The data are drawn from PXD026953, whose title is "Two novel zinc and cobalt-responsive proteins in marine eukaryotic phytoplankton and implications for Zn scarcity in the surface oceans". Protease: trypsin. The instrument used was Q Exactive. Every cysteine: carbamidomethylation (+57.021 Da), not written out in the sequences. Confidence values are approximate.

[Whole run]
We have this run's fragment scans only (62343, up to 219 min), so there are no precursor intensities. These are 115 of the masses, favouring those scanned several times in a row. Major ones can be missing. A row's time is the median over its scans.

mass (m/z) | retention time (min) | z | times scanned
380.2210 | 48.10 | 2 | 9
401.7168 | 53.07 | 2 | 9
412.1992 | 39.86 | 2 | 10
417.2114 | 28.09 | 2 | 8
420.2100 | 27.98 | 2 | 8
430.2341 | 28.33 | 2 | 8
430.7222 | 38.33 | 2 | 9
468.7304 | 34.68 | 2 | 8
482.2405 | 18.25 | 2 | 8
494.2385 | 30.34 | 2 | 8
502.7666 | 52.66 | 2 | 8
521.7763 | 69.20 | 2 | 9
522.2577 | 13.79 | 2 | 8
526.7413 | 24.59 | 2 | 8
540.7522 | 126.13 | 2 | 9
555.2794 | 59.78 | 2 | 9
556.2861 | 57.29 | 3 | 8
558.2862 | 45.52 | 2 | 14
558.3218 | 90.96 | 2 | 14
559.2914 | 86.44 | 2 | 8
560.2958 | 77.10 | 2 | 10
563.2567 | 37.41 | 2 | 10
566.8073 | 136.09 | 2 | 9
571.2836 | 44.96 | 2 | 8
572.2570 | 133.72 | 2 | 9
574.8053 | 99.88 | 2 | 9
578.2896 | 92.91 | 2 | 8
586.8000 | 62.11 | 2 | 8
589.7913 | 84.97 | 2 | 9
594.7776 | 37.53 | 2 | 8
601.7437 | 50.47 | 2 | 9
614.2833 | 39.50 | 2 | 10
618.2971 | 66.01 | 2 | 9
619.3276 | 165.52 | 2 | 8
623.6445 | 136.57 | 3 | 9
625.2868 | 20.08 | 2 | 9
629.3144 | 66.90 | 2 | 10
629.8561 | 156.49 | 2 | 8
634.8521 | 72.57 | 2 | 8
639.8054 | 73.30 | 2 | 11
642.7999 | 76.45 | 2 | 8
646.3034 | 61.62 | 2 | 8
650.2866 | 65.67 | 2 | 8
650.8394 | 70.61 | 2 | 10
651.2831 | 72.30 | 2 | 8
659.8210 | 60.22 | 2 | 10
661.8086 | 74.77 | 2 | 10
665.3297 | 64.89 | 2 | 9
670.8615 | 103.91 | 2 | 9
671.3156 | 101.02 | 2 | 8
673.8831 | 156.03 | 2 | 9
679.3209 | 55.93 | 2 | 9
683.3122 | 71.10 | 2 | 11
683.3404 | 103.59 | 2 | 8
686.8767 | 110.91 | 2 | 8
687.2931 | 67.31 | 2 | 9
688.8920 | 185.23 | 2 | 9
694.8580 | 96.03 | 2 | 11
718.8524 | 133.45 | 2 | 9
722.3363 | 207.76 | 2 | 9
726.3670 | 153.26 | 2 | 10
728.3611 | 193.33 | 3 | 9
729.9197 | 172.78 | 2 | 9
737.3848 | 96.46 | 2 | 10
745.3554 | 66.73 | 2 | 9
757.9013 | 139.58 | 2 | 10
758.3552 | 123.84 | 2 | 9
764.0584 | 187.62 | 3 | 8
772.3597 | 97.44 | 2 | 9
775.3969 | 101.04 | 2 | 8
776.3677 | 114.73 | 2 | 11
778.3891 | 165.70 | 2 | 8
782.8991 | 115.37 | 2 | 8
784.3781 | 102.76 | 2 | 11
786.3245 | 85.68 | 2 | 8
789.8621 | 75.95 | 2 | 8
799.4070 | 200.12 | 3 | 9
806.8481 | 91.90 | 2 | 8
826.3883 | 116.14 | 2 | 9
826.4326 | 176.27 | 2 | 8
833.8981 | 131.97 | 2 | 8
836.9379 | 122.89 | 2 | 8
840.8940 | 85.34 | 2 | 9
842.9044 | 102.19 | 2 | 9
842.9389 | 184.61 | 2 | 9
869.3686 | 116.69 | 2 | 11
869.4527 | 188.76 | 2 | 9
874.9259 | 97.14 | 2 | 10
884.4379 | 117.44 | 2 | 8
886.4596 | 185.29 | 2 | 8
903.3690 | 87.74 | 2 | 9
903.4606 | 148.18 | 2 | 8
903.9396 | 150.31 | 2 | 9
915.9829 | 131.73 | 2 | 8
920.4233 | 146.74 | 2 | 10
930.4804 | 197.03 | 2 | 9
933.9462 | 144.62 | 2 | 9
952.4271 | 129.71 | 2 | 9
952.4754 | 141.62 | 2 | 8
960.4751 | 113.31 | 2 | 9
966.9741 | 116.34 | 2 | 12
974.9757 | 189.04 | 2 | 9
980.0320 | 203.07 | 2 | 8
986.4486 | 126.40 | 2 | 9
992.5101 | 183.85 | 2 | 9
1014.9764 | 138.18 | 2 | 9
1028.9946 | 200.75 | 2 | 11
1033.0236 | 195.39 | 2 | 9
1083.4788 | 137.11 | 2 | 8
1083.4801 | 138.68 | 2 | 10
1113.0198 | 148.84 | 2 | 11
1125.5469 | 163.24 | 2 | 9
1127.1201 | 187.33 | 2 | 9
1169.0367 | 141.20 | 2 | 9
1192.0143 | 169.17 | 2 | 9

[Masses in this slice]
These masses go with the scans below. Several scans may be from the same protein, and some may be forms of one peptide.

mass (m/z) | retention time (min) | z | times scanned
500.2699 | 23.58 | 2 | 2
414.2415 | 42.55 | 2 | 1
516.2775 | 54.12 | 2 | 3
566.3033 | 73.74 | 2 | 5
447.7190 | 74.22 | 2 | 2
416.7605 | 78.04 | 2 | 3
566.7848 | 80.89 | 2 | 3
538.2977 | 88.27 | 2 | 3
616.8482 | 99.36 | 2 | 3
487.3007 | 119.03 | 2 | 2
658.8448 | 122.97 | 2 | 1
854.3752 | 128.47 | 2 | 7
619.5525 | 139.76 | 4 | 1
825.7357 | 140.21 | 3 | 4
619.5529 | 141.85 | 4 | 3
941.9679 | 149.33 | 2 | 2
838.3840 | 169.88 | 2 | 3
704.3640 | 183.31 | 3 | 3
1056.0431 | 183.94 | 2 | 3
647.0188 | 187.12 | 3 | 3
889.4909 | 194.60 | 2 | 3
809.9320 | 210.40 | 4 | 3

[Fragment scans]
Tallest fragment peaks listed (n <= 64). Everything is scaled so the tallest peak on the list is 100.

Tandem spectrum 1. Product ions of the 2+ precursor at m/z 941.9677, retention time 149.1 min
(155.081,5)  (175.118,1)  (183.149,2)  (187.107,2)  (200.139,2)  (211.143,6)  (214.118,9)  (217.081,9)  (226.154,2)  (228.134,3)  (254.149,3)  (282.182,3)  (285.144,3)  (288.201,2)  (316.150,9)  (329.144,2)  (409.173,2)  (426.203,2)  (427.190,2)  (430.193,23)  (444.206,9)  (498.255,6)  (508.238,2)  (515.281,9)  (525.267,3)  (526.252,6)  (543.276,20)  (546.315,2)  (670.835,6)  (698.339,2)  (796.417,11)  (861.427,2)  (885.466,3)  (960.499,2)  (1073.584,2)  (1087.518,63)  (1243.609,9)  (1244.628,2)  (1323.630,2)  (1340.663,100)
Fragment annotation:
- 175.118: y(1) +R
- 288.201: y(2) +I
- 861.427: y(7)
- 1087.518: y(9) +PE
- 1243.609: y(11) +GV
- 1340.663: y(12) +P
- 670.835: y(12) 2+
- 217.081: b(2) +TD
- 316.150: b(3) +V
- 430.193: b(4) +N
- 543.276: b(5) +L
- 796.417: b(8) +PGV
- 1323.630: y(12)-NH3
- 525.267: b(5)-H2O
- 526.252: b(5)-NH3
- 515.281: a(5)
- 155.081: int(PG)
- 183.149: int(LP-CO)
- 200.139: int(NL-CO)
- 211.143: int(LP)
- 214.118: int(VN)
- 228.134: int(NL)
- 254.149: int(PGV)
- 329.144: int(DVN)
Peptide call: TDVNLPGVPENMAQEIR (confidence 0.99)
Source protein: Eukaryotic translation initiation factor 5A (ief5, B8BWG4, Thalassiosira pseudonana)

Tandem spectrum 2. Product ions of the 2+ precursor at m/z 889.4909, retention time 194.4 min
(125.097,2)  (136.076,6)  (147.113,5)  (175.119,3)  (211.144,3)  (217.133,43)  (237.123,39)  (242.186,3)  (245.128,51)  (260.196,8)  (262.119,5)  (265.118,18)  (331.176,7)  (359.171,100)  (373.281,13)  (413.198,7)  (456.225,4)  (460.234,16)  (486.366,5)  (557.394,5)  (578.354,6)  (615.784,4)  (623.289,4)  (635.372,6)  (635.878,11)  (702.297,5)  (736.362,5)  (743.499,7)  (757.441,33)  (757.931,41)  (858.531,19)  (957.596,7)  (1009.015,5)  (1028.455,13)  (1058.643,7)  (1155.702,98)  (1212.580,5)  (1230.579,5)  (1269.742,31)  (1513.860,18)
Fragment annotation:
- 147.113: y(1) +K
- 260.196: y(2) +L
- 373.281: y(3) +I
- 486.366: y(4) +I
- 557.394: y(5) +A
- 743.499: y(7) +SV
- 858.531: y(8) +D
- 957.596: y(9) +V
- 1058.643: y(10) +T
- 1155.702: y(11) +P
- 578.354: y(11) 2+
- 1269.742: y(12) +N
- 635.372: y(12) 2+
- 1513.860: y(14) +PF
- 757.441: y(14) 2+
- 265.118: b(2) +TY
- 623.289: b(5) +PFN
- 242.186: y(2)-H2O
- 237.123: a(2)
- 217.133: int(PF-CO)
- 245.128: int(PF)
- 262.119: int(FN)
- 359.171: int(PFN)
- 456.225: int(PFNP)
- 136.076: Imm-Y
Peptide call: TYPFNPTVDSVAIILK (confidence 0.99)
Source protein: Uncharacterized protein (THAPSDRAFT_7881, B8C7S8, Thalassiosira pseudonana)

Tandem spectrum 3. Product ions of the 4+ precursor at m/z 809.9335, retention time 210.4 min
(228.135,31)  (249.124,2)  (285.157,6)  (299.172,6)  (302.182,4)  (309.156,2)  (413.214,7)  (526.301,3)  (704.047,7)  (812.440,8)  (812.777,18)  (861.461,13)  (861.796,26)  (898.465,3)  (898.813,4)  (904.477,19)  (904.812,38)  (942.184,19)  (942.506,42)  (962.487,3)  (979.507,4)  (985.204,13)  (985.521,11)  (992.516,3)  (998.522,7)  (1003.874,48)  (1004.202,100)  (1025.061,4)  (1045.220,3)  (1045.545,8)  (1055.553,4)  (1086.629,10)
Fragment annotation:
- 1086.629: y(12)
- 704.047: y(21) 3+
- 812.440: y(24) 3+ +PLD
- 861.461: y(25) 3+ +F
- 904.477: y(26) 3+ +E
- 942.184: y(27) 3+ +L
- 1003.874: y(29) 3+ +GQ
- 228.135: b(2) +NI
- 285.157: b(3) +G
- 413.214: b(4) +Q
- 526.301: b(5) +L
- 299.172: int(IGQ)
- 812.777: y(24) 3+ M+1
- 861.796: y(25) 3+ M+1
- 904.812: y(26) 3+ M+1
- 1004.202: y(29) 3+ M+1
Peptide call: NIGQLEFPLDAVVRPDRDDGLAAGIASVATR (confidence 0.90)
Source protein: Uncharacterized protein (THAPSDRAFT_7881, B8C7S8, Thalassiosira pseudonana)

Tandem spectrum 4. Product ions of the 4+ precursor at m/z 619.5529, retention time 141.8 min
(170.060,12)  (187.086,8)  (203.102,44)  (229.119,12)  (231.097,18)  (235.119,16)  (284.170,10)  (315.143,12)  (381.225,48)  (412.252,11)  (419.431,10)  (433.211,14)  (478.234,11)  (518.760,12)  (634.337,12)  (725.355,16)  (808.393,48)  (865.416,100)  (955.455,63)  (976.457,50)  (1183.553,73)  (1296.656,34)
Fragment annotation:
- 284.170: y(2) +HK
- 381.225: y(3) +P
- 808.393: y(7)
- 865.416: y(8) +G
- 433.211: y(8) 2+
- 231.097: b(2) +TE
- 955.455: b(9)
- 478.234: b(9) 2+
- 1183.553: b(11) +VE
- 1296.656: b(12) +L
- 976.457: y(9)-NH3
- 518.760: b(10)-H2O 2+
- 203.102: a(2)
- 229.119: int(LD)
- 235.119: int(PH)
- 315.143: int(WQ)
Peptide call: TEGRPLDADVELWQGPDNTPHK (confidence 0.90)
Source protein: Uncharacterized protein (THAPSDRAFT_7881, B8C7S8, Thalassiosira pseudonana)

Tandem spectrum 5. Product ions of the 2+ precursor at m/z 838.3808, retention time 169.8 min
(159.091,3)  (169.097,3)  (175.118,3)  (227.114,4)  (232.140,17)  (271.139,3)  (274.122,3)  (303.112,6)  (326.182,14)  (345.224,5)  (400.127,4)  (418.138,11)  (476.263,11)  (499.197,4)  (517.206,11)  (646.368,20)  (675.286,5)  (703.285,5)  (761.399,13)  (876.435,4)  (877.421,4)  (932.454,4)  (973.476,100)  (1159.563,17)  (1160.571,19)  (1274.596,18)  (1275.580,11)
Fragment annotation:
- 175.118: y(1) +R
- 232.140: y(2) +G
- 345.224: y(3) +I
- 476.263: y(4) +M
- 646.368: y(6) +GL
- 761.399: y(7) +D
- 973.476: y(9) +PD
- 1159.563: y(10) +W
- 1274.596: y(11) +D
- 271.139: b(4)
- 517.206: b(6) +MD
- 703.285: b(7) +W
- 499.197: b(6)-H2O
- 303.112: int(GGGM)
- 159.091: Imm-W
- 1160.571: y(10) M+1
Peptide call: VGGGMDWPDDGLMIGR (confidence 0.99)
Source protein: a variant or close relative of Uncharacterized protein (THAPSDRAFT_7881, B8C7S8, Thalassiosira pseudonana)

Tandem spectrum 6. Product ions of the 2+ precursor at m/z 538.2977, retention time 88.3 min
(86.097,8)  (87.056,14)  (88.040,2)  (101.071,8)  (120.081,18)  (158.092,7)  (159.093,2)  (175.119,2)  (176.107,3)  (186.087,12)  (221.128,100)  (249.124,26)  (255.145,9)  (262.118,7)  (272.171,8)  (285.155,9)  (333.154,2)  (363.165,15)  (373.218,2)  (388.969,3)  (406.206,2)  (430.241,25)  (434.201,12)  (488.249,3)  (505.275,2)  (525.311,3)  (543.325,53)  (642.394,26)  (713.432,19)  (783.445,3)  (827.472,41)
Fragment annotation:
- 175.119: y(1) +R
- 272.171: y(2) +P
- 373.218: y(3) +T
- 430.241: y(4) +G
- 543.325: y(5) +I
- 642.394: y(6) +V
- 713.432: y(7) +A
- 827.472: y(8) +N
- 249.124: b(2) +TF
- 363.165: b(3) +N
- 434.201: b(4) +A
- 158.092: y(1)-NH3
- 255.145: y(2)-NH3
- 525.311: y(5)-H2O
- 221.128: a(2)
- 406.206: a(4)
- 186.087: int(NA)
- 262.118: int(FN)
- 285.155: int(NAV)
- 333.154: int(FNA)
- 86.097: Imm-L/I
- 87.056: Imm-N
- 120.081: Imm-F
Peptide call: TFNAVIGTPR (confidence 0.99)
Source protein: Uncharacterized protein (THAPSDRAFT_7881, B8C7S8, Thalassiosira pseudonana)

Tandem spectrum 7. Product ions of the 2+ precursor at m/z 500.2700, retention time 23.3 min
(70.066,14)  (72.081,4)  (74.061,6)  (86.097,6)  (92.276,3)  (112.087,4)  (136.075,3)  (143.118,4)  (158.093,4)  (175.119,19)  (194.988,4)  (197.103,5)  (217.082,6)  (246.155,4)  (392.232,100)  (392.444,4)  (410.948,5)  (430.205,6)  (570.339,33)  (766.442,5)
Fragment annotation:
- 175.119: y(1) +R
- 246.155: y(2) +A
- 570.339: y(5) +PLN
- 392.232: y(7) 2+ +GR
- 217.082: b(2) +TD
- 430.205: b(4) +GR
- 158.093: y(1)-NH3
- 74.061: a(1)
- 70.066: Imm-P
- 86.097: Imm-L/I
- 112.087: Imm-R-NH3
Peptide call: TDGRPLNAR (confidence 0.99)
Source protein: Uncharacterized protein (THAPSDRAFT_7881, B8C7S8, Thalassiosira pseudonana)

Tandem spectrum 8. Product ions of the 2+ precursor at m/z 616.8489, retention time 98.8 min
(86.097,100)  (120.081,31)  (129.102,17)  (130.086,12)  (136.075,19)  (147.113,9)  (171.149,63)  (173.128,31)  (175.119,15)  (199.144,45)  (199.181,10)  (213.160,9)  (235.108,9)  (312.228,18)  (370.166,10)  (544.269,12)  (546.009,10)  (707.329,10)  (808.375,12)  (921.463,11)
Fragment annotation:
- 147.113: y(1) +K
- 544.269: y(6)
- 707.329: y(7) +Y
- 808.375: y(8) +T
- 921.463: y(9) +I
- 199.144: b(2) +VV
- 312.228: b(3) +L
- 129.102: y(1)-H2O
- 130.086: y(1)-NH3
- 171.149: a(2)
- 213.160: int(VL)
- 86.097: Imm-L/I
- 136.075: Imm-Y
Peptide call: VVLITYGPDAGK (confidence 0.99)
Source protein: RL14, ribosomal protein 14 60S large ribosomal subunit (RL14, B8BUA7, Thalassiosira pseudonana)

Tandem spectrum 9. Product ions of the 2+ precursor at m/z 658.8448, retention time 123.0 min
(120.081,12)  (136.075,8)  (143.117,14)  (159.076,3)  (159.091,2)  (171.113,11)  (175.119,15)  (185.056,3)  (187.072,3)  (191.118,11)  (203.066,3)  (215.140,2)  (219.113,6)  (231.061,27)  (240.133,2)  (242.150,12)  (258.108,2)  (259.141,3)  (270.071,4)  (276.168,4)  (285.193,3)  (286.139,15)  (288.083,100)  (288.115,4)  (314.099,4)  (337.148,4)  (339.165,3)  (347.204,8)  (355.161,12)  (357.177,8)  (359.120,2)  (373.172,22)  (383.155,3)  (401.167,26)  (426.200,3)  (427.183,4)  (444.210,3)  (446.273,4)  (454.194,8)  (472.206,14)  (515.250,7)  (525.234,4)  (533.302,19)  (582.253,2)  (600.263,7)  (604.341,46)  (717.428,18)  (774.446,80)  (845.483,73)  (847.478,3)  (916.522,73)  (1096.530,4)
Fragment annotation:
- 175.119: y(1) +R
- 276.168: y(2) +T
- 347.204: y(3) +A
- 446.273: y(4) +V
- 533.302: y(5) +S
- 604.341: y(6) +A
- 717.428: y(7) +I
- 774.446: y(8) +G
- 845.483: y(9) +A
- 916.522: y(10) +A
- 231.061: b(2) +DD
- 288.083: b(3) +G
- 401.167: b(4) +L
- 472.206: b(5) +A
- 600.263: b(7) +AG
- 259.141: y(2)-NH3
- 270.071: b(3)-H2O
- 383.155: b(4)-H2O
- 454.194: b(5)-H2O
- 525.234: b(6)-H2O
- 582.253: b(7)-H2O
- 203.066: a(2)
- 373.172: a(4)
- 444.210: a(5)
- 143.117: int(GL-CO)
- 159.076: int(AS)
- 171.113: int(GL)
- 242.150: int(GLA)
- 286.139: int(DGL)
- 357.177: int(DGLA)
Peptide call: DDGLAAGIASVATR (confidence 0.99)
Source protein: Uncharacterized protein (THAPSDRAFT_7881, B8C7S8, Thalassiosira pseudonana)

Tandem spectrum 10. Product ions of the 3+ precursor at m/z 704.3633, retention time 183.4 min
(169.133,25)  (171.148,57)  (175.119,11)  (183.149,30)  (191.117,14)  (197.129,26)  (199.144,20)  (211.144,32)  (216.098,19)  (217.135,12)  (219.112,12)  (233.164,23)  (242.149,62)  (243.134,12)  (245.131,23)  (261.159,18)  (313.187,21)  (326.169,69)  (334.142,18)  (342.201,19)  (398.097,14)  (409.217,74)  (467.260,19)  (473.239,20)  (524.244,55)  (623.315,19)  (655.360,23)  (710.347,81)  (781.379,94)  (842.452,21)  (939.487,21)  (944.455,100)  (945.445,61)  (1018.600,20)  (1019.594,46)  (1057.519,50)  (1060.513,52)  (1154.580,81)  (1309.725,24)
Fragment annotation:
- 175.119: y(1) +R
- 409.217: y(3) +AY
- 524.244: y(4) +D
- 623.315: y(5) +V
- 710.347: y(6) +S
- 781.379: y(7) +A
- 944.455: y(8) +Y
- 1057.519: y(9) +L
- 1154.580: y(10) +P
- 199.144: b(2) +VV
- 313.187: b(3) +N
- 467.260: b(5)-H2O
- 939.487: b(9)-H2O
- 171.148: a(2)
- 169.133: int(PV-CO)
- 183.149: int(PL-CO)
- 197.129: int(PV)
- 211.144: int(PL)
- 216.098: int(NT)
- 326.169: int(PVE)
- 473.239: int(PVEF)
Peptide call: VVNTAPVEFPLYASVDAYR (confidence 0.99)
Source protein: Uncharacterized protein (THAPSDRAFT_7881, B8C7S8, Thalassiosira pseudonana)

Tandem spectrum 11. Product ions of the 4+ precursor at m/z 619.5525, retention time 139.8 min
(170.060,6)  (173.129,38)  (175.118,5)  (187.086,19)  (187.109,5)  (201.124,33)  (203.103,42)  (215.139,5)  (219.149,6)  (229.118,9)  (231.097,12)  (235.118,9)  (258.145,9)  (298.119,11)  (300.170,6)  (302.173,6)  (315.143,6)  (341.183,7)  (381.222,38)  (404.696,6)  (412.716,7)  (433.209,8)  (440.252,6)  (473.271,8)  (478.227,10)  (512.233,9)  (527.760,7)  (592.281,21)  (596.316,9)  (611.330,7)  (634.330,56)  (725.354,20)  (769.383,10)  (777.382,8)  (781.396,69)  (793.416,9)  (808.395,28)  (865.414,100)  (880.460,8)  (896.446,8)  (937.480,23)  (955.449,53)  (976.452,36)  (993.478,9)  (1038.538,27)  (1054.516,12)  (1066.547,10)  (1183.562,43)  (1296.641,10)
The same precursor as scan 4, but 2 min earlier. Shared peaks include scan 4's b(9), b(9) 2+, b(11), b(12), y(3), y(7), y(8) and y(8) 2+.
Fragment annotation:
- 381.222: y(3) +PHK
- 596.316: y(5) +NT
- 808.395: y(7) +PD
- 404.696: y(7) 2+
- 865.414: y(8) +G
- 433.209: y(8) 2+
- 993.478: y(9) +Q
- 231.097: b(2) +TE
- 769.383: b(7)
- 955.449: b(9) +AD
- 478.227: b(9) 2+
- 1054.516: b(10) +V
- 527.760: b(10) 2+
- 1183.562: b(11) +E
- 592.281: b(11) 2+
- 1296.641: b(12) +L
- 976.452: y(9)-NH3
- 203.103: a(2)
- 201.124: int(LD-CO)
- 229.118: int(LD)
- 235.118: int(PH)
- 300.170: int(LW)
- 315.143: int(WQ)
- 512.233: int(PLDAD)
Peptide call: TEGRPLDADVELWQGPDNTPHK (confidence 0.99)
Source protein: Uncharacterized protein (THAPSDRAFT_7881, B8C7S8, Thalassiosira pseudonana)

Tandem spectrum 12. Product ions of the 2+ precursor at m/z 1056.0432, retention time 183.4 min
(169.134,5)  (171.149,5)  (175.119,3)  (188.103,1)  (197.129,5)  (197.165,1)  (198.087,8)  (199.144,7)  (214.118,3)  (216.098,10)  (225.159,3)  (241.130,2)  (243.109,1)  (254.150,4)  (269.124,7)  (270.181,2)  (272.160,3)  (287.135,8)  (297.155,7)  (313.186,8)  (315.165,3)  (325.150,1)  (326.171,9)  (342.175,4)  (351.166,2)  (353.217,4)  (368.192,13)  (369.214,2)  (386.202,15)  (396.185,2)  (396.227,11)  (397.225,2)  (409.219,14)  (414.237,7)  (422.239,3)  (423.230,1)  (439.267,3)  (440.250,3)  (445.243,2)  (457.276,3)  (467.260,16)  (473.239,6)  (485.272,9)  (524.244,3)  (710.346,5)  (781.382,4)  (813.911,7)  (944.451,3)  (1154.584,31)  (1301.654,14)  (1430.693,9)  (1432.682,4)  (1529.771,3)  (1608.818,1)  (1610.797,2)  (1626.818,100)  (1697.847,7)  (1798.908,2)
Same neutral mass as scan 10, in a different charge state and at about the same time. The peaks in common include scan 10's b(3), y(1), y(3), y(4), y(6), y(7), y(8) and y(10).
Fragment annotation:
- 175.119: y(1) +R
- 409.219: y(3) +AY
- 524.244: y(4) +D
- 710.346: y(6) +SV
- 781.382: y(7) +A
- 944.451: y(8) +Y
- 1154.584: y(10) +PL
- 1301.654: y(11) +F
- 1430.693: y(12) +E
- 1529.771: y(13) +V
- 1626.818: y(14) +P
- 813.911: y(14) 2+
- 1697.847: y(15) +A
- 1798.908: y(16) +T
- 199.144: b(2) +VV
- 313.186: b(3) +N
- 414.237: b(4) +T
- 485.272: b(5) +A
- 1608.818: y(14)-H2O
- 396.227: b(4)-H2O
- 467.260: b(5)-H2O
- 171.149: a(2)
- 457.276: a(5)
- 169.134: int(PV-CO)
- 188.103: int(NT-CO)
- 197.129: int(PV)
- 198.087: int(NT-H2O)
- 214.118: int(VN)
- 216.098: int(NT)
- 269.124: int(NTA-H2O)
- 287.135: int(NTA)
- 297.155: int(VNT-H2O)
- 315.165: int(VNT)
- 326.171: int(PVE)
- 369.214: int(TAPV)
- 386.202: int(VNTA)
- 445.243: int(PLYA)
- 473.239: int(PVEF)
Peptide call: VVNTAPVEFPLYASVDAYR (confidence 0.99)
Source protein: Uncharacterized protein (THAPSDRAFT_7881, B8C7S8, Thalassiosira pseudonana)

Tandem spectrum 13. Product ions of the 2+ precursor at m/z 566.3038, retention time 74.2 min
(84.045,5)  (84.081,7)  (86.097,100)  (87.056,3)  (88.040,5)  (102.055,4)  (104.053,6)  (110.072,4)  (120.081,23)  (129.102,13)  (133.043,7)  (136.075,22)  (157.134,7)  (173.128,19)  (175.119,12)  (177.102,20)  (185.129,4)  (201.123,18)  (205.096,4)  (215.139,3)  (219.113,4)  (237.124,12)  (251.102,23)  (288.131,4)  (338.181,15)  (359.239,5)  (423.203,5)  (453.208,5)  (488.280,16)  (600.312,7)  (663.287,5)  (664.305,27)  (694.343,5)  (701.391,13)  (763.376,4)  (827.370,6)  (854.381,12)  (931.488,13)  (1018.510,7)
Fragment annotation:
- 175.119: y(1) +R
- 359.239: y(3) +LA
- 488.280: y(4) +E
- 701.391: y(6) +NV
- 931.488: y(8) +TE
- 1018.510: y(9) +S
- 201.123: b(2) +IS
- 173.128: a(2)
- 157.134: int(LA-CO)
- 185.129: int(LA)
- 84.045: Imm-E-H2O
- 86.097: Imm-L/I
- 87.056: Imm-N
- 102.055: Imm-E
Peptide call: ISTENVELAR (confidence 0.99)
Source protein: Proteasome subunit alpha type (PSA5, B8CCQ3, Thalassiosira pseudonana)

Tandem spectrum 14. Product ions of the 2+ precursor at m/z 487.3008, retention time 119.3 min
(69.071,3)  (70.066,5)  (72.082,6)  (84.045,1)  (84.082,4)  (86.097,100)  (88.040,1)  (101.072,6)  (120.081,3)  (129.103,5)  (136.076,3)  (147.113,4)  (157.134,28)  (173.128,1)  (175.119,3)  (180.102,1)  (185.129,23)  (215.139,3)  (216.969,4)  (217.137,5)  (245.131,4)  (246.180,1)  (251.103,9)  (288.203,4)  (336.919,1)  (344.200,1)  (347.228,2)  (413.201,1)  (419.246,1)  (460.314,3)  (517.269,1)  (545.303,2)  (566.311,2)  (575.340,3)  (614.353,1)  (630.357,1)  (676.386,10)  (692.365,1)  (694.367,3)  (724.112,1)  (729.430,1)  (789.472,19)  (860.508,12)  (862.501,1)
Fragment annotation:
- 147.113: y(1) +K
- 246.180: y(2) +V
- 347.228: y(3) +T
- 460.314: y(4) +L
- 575.340: y(5) +D
- 676.386: y(6) +T
- 789.472: y(7) +L
- 860.508: y(8) +A
- 185.129: b(2) +IA
- 129.103: y(1)-H2O
- 157.134: a(2)
- 215.139: int(LT)
- 72.082: Imm-V
- 84.082: Imm-K-NH3
- 86.097: Imm-L/I
- 88.040: Imm-D
Peptide call: IALTDLTVK (confidence 0.99)
Source protein: RL14, ribosomal protein 14 60S large ribosomal subunit (RL14, B8BUA7, Thalassiosira pseudonana)

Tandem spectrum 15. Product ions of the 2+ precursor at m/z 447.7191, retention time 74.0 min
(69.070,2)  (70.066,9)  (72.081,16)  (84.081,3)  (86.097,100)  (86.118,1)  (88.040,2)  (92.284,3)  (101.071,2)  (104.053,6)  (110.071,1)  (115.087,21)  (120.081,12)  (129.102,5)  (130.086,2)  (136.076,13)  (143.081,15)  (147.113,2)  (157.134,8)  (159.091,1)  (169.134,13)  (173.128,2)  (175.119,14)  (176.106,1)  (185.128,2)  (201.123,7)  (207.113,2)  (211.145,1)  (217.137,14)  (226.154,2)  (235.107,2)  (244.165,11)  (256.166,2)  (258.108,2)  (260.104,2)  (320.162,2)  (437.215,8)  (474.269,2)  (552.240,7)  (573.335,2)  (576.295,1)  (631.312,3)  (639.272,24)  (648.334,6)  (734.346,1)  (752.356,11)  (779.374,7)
Fragment annotation:
- 175.119: y(1) +R
- 437.215: y(3) +FD
- 552.240: y(4) +D
- 639.272: y(5) +S
- 752.356: y(6) +L
- 143.081: b(2) +AA
- 256.166: b(3) +L
- 734.346: y(6)-H2O
- 115.087: a(2)
- 157.134: int(AL-CO)
- 173.128: int(LS-CO)
- 185.128: int(AL)
- 201.123: int(LS)
- 86.097: Imm-L/I
- 88.040: Imm-D
- 120.081: Imm-F
Peptide call: AALSDFDR (confidence 0.99)
Source protein: RL14, ribosomal protein 14 60S large ribosomal subunit (RL14, B8BUA7, Thalassiosira pseudonana)

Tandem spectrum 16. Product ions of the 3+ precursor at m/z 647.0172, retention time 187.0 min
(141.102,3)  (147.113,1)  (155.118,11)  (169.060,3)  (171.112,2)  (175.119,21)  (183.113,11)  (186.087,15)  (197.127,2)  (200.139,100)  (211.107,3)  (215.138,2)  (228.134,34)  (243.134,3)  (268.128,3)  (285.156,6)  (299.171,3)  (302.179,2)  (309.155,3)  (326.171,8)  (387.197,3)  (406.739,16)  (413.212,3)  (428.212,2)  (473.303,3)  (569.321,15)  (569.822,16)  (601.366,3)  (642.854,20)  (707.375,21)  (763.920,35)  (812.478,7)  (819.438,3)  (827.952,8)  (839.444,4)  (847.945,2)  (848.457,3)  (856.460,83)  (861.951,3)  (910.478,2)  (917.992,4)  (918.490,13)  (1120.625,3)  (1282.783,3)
Compared with scan 3, the neutral mass is about 1297.68 Da lighter. Shared peaks include scan 3's b(2), b(3) and b(4).
Fragment annotation:
- 175.119: y(1) +R
- 387.197: y(3) +PD
- 812.478: y(7)
- 406.739: y(7) 2+
- 569.321: y(10) 2+ +PLD
- 642.854: y(11) 2+ +F
- 707.375: y(12) 2+ +E
- 763.920: y(13) 2+ +L
- 827.952: y(14) 2+ +Q
- 856.460: y(15) 2+ +G
- 228.134: b(2) +NI
- 285.156: b(3) +G
- 413.212: b(4) +Q
- 910.478: y(8)-NH3
- 819.438: y(14)-NH3 2+
- 847.945: y(15)-NH3 2+
- 211.107: b(2)-NH3
- 268.128: b(3)-NH3
- 200.139: a(2)
- 171.112: int(IG)
- 186.087: int(GQ)
- 215.138: int(LE-CO)
- 243.134: int(LE)
- 299.171: int(IGQ)
- 326.171: int(PLD)
- 428.212: int(GQLE)
- 569.822: y(10) 2+ M+1
Peptide call: NIGQLEFPLDAVVRPDR (confidence 0.99)
Source protein: Uncharacterized protein (THAPSDRAFT_7881, B8C7S8, Thalassiosira pseudonana)

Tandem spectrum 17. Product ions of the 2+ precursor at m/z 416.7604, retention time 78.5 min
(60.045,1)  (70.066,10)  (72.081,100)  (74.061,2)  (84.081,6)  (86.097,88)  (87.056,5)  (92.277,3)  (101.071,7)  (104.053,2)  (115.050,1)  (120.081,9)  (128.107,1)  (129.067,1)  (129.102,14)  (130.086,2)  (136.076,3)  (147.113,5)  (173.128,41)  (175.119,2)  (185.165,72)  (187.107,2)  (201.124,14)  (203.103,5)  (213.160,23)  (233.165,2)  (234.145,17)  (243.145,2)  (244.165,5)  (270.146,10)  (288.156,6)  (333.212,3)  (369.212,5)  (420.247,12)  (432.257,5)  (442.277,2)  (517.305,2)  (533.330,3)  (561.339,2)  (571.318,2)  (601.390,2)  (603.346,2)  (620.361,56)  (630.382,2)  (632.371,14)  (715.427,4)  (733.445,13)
Fragment annotation:
- 147.113: y(1) +K
- 234.145: y(2) +S
- 333.212: y(3) +V
- 420.247: y(4) +S
- 533.330: y(5) +I
- 620.361: y(6) +S
- 733.445: y(7) +L
- 213.160: b(2) +VL
- 129.102: y(1)-H2O
- 130.086: y(1)-NH3
- 185.165: a(2)
- 173.128: int(LS-CO)
- 187.107: int(SV)
- 201.124: int(LS)
- 270.146: int(SIS-H2O)
- 288.156: int(SIS)
- 60.045: Imm-S
- 72.081: Imm-V
- 84.081: Imm-K-NH3
- 86.097: Imm-L/I
Peptide call: VLSISVSK (confidence 0.99)
Source protein: Eukaryotic translation initiation factor 5A (ief5, B8BWG4, Thalassiosira pseudonana)

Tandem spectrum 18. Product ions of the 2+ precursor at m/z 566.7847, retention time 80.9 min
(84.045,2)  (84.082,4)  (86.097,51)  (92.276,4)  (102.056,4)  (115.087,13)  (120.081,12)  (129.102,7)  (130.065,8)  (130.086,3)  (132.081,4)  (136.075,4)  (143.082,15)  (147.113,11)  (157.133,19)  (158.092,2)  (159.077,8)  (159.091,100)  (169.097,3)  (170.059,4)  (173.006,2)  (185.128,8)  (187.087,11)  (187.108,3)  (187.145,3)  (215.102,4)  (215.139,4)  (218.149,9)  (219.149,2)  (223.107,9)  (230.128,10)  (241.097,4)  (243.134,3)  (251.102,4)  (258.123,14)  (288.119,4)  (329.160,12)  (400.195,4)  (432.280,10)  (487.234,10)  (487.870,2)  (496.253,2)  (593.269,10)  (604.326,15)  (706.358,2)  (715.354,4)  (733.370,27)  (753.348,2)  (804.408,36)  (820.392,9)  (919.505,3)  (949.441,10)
Fragment annotation:
- 147.113: y(1) +K
- 218.149: y(2) +A
- 432.280: y(4) +TL
- 604.326: y(6) +GD
- 733.370: y(7) +E
- 804.408: y(8) +A
- 143.082: b(2) +AA
- 329.160: b(3) +W
- 400.195: b(4) +A
- 129.102: y(1)-H2O
- 130.086: y(1)-NH3
- 715.354: y(7)-H2O
- 487.234: y(9)-NH3 2+
- 115.087: a(2)
- 157.133: int(LA-CO)
- 185.128: int(LA)
- 187.145: int(TL-CO)
- 215.139: int(TL)
- 230.128: int(AW-CO)
- 258.123: int(AW)
- 84.045: Imm-E-H2O
- 84.082: Imm-K-NH3
- 86.097: Imm-L/I
- 102.056: Imm-E
- 159.091: Imm-W
Peptide call: AAWAEGDTLAK (confidence 0.99)
Source protein: RL14, ribosomal protein 14 60S large ribosomal subunit (RL14, B8BUA7, Thalassiosira pseudonana)

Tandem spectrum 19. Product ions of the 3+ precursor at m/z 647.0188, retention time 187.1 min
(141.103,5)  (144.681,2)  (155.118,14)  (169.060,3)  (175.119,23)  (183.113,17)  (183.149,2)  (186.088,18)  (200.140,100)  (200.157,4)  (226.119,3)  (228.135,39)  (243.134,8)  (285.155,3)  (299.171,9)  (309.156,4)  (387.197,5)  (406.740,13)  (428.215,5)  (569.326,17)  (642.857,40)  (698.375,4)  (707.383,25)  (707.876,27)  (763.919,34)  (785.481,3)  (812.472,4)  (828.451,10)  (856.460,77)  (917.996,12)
Same precursor as scan 16 and at about the same time. Recurring here: scan 16's y(3), y(7), y(7) 2+, y(10) 2+, y(11) 2+, y(12) 2+, y(13) 2+ and y(15) 2+.
Fragment annotation:
- 175.119: y(1) +R
- 387.197: y(3) +PD
- 812.472: y(7)
- 406.740: y(7) 2+
- 569.326: y(10) 2+ +PLD
- 642.857: y(11) 2+ +F
- 707.383: y(12) 2+ +E
- 763.919: y(13) 2+ +L
- 856.460: y(15) 2+ +GQ
- 228.135: b(2) +NI
- 285.155: b(3) +G
- 698.375: y(12)-H2O 2+
- 200.140: a(2)
- 186.088: int(GQ)
- 243.134: int(LE)
- 299.171: int(IGQ)
- 428.215: int(GQLE)
Peptide call: NIGQLEFPLDAVVRPDR (confidence 0.99)
Source protein: Uncharacterized protein (THAPSDRAFT_7881, B8C7S8, Thalassiosira pseudonana)

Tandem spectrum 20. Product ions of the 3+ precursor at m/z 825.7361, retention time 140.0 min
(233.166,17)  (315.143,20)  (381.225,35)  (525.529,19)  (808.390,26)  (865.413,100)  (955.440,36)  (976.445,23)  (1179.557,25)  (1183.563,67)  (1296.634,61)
The same neutral mass as scan 4, in a different charge state, but 2 min earlier. Shared peaks include that scan's b(9), b(11), b(12), y(3), y(7) and y(8).
Fragment annotation:
- 381.225: y(3) +PHK
- 808.390: y(7)
- 865.413: y(8) +G
- 1179.557: y(10) +WQ
- 955.440: b(9)
- 1183.563: b(11) +VE
- 1296.634: b(12) +L
- 976.445: y(9)-NH3
- 315.143: int(WQ)
Peptide call: TEGRPLDADVELWQGPDNTPHK (confidence 0.90)
Source protein: Uncharacterized protein (THAPSDRAFT_7881, B8C7S8, Thalassiosira pseudonana)

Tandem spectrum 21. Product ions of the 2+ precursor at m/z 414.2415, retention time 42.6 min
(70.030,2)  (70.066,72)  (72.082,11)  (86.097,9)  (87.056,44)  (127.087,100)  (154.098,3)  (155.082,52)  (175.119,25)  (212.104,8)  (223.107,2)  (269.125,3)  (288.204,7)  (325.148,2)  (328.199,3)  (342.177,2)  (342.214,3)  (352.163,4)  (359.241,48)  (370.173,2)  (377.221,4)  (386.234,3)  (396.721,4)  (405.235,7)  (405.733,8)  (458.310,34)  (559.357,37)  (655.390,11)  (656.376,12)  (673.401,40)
Fragment annotation:
- 175.119: y(1) +R
- 288.204: y(2) +I
- 359.241: y(3) +A
- 458.310: y(4) +V
- 559.357: y(5) +T
- 673.401: y(6) +N
- 155.082: b(2) +GP
- 269.125: b(3) +N
- 370.173: b(4) +T
- 342.214: y(3)-NH3
- 655.390: y(6)-H2O
- 656.376: y(6)-NH3
- 328.199: y(6)-H2O 2+
- 377.221: y(7)-NH3 2+
- 352.163: b(4)-H2O
- 127.087: a(2)
- 342.177: a(4)
- 405.235: p-H2O 2+
- 212.104: int(PN)
- 70.066: Imm-P
- 72.082: Imm-V
- 86.097: Imm-L/I
- 87.056: Imm-N
Peptide call: GPNTVAIR (confidence 0.99)
Source protein: Uncharacterized protein (THAPSDRAFT_7881, B8C7S8, Thalassiosira pseudonana)

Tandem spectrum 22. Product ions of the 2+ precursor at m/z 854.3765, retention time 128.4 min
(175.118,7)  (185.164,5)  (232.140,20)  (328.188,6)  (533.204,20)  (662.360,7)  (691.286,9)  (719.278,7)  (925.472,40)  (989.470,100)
Fragment annotation:
- 175.118: y(1) +R
- 232.140: y(2) +G
- 662.360: y(6)
- 989.470: y(9) +PDD
- 533.204: b(6)
- 719.278: b(7) +W
- 925.472: y(9)-CH4SO
- 691.286: a(7)
Peptide call: VGGGM[Oxidation]DWPDDGLM[Oxidation]IGR (confidence 0.90)
Source protein: a variant or close relative of Uncharacterized protein (THAPSDRAFT_7881, B8C7S8, Thalassiosira pseudonana)

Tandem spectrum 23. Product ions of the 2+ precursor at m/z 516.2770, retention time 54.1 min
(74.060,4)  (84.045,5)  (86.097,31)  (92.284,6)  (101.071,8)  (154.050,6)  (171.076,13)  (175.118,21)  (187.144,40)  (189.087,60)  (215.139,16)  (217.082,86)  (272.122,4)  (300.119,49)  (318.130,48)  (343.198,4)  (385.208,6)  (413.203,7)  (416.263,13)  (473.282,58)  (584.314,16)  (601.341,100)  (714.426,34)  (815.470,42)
Fragment annotation:
- 175.118: y(1) +R
- 416.263: y(4) +GAL
- 473.282: y(5) +G
- 601.341: y(6) +Q
- 714.426: y(7) +I
- 815.470: y(8) +T
- 217.082: b(2) +SE
- 318.130: b(3) +T
- 584.314: y(6)-NH3
- 300.119: b(3)-H2O
- 413.203: b(4)-H2O
- 189.087: a(2)
- 187.144: int(TI-CO)
- 215.139: int(TI)
- 343.198: int(TIQ)
- 74.060: Imm-T
- 84.045: Imm-E-H2O
- 86.097: Imm-L/I
- 101.071: Imm-Q
Peptide call: SETIQGGALR (confidence 0.99)
Source protein: Uncharacterized protein (THAPSDRAFT_7881, B8C7S8, Thalassiosira pseudonana)

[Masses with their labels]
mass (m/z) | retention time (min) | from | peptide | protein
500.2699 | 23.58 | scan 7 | TDGRPLNAR | Uncharacterized protein (B8C7S8)
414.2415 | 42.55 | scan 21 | GPNTVAIR | Uncharacterized protein (B8C7S8)
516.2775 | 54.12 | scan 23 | SETIQGGALR | Uncharacterized protein (B8C7S8)
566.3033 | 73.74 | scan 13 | ISTENVELAR | PSA5
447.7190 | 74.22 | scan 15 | AALSDFDR | RL14
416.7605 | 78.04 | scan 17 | VLSISVSK | ief5
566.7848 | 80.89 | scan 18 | AAWAEGDTLAK | RL14
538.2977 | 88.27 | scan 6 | TFNAVIGTPR | Uncharacterized protein (B8C7S8)
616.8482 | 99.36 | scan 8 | VVLITYGPDAGK | RL14
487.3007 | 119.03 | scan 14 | IALTDLTVK | RL14
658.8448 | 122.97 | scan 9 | DDGLAAGIASVATR | Uncharacterized protein (B8C7S8)
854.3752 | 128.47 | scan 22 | VGGGM[Oxidation]DWPDDGLM[Oxidation]IGR | a variant or close relative of Uncharacterized protein (B8C7S8)
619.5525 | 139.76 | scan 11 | TEGRPLDADVELWQGPDNTPHK | Uncharacterized protein (B8C7S8)
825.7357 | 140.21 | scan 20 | TEGRPLDADVELWQGPDNTPHK | Uncharacterized protein (B8C7S8)
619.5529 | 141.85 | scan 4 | TEGRPLDADVELWQGPDNTPHK | Uncharacterized protein (B8C7S8)
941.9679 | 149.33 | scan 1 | TDVNLPGVPENMAQEIR | ief5
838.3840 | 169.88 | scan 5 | VGGGMDWPDDGLMIGR | a variant or close relative of Uncharacterized protein (B8C7S8)
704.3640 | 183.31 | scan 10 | VVNTAPVEFPLYASVDAYR | Uncharacterized protein (B8C7S8)
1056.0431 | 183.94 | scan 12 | VVNTAPVEFPLYASVDAYR | Uncharacterized protein (B8C7S8)
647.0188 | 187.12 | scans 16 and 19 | NIGQLEFPLDAVVRPDR | Uncharacterized protein (B8C7S8)
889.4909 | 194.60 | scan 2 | TYPFNPTVDSVAIILK | Uncharacterized protein (B8C7S8)
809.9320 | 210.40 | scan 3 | NIGQLEFPLDAVVRPDRDDGLAAGIASVATR | Uncharacterized protein (B8C7S8)

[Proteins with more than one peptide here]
- Scans 1 and 17: 2 peptides of Eukaryotic translation initiation factor 5A (ief5, B8BWG4, Thalassiosira pseudonana). These scans cover residues 42-49 and 113-129 of its 159 residues.
- Scans 2, 3, 4, 5, 6, 7, 9, 10, 11, 12, 16, 19, 20, 21, 22 and 23: 11 peptides of Uncharacterized protein (THAPSDRAFT_7881, B8C7S8, Thalassiosira pseudonana) or of its close relatives.
- Scans 8, 14, 15 and 18: 4 peptides of RL14, ribosomal protein 14 60S large ribosomal subunit (RL14, B8BUA7, Thalassiosira pseudonana). These scans cover residues 12-23, 57-65, 77-87 and 104-111 of its 134 residues.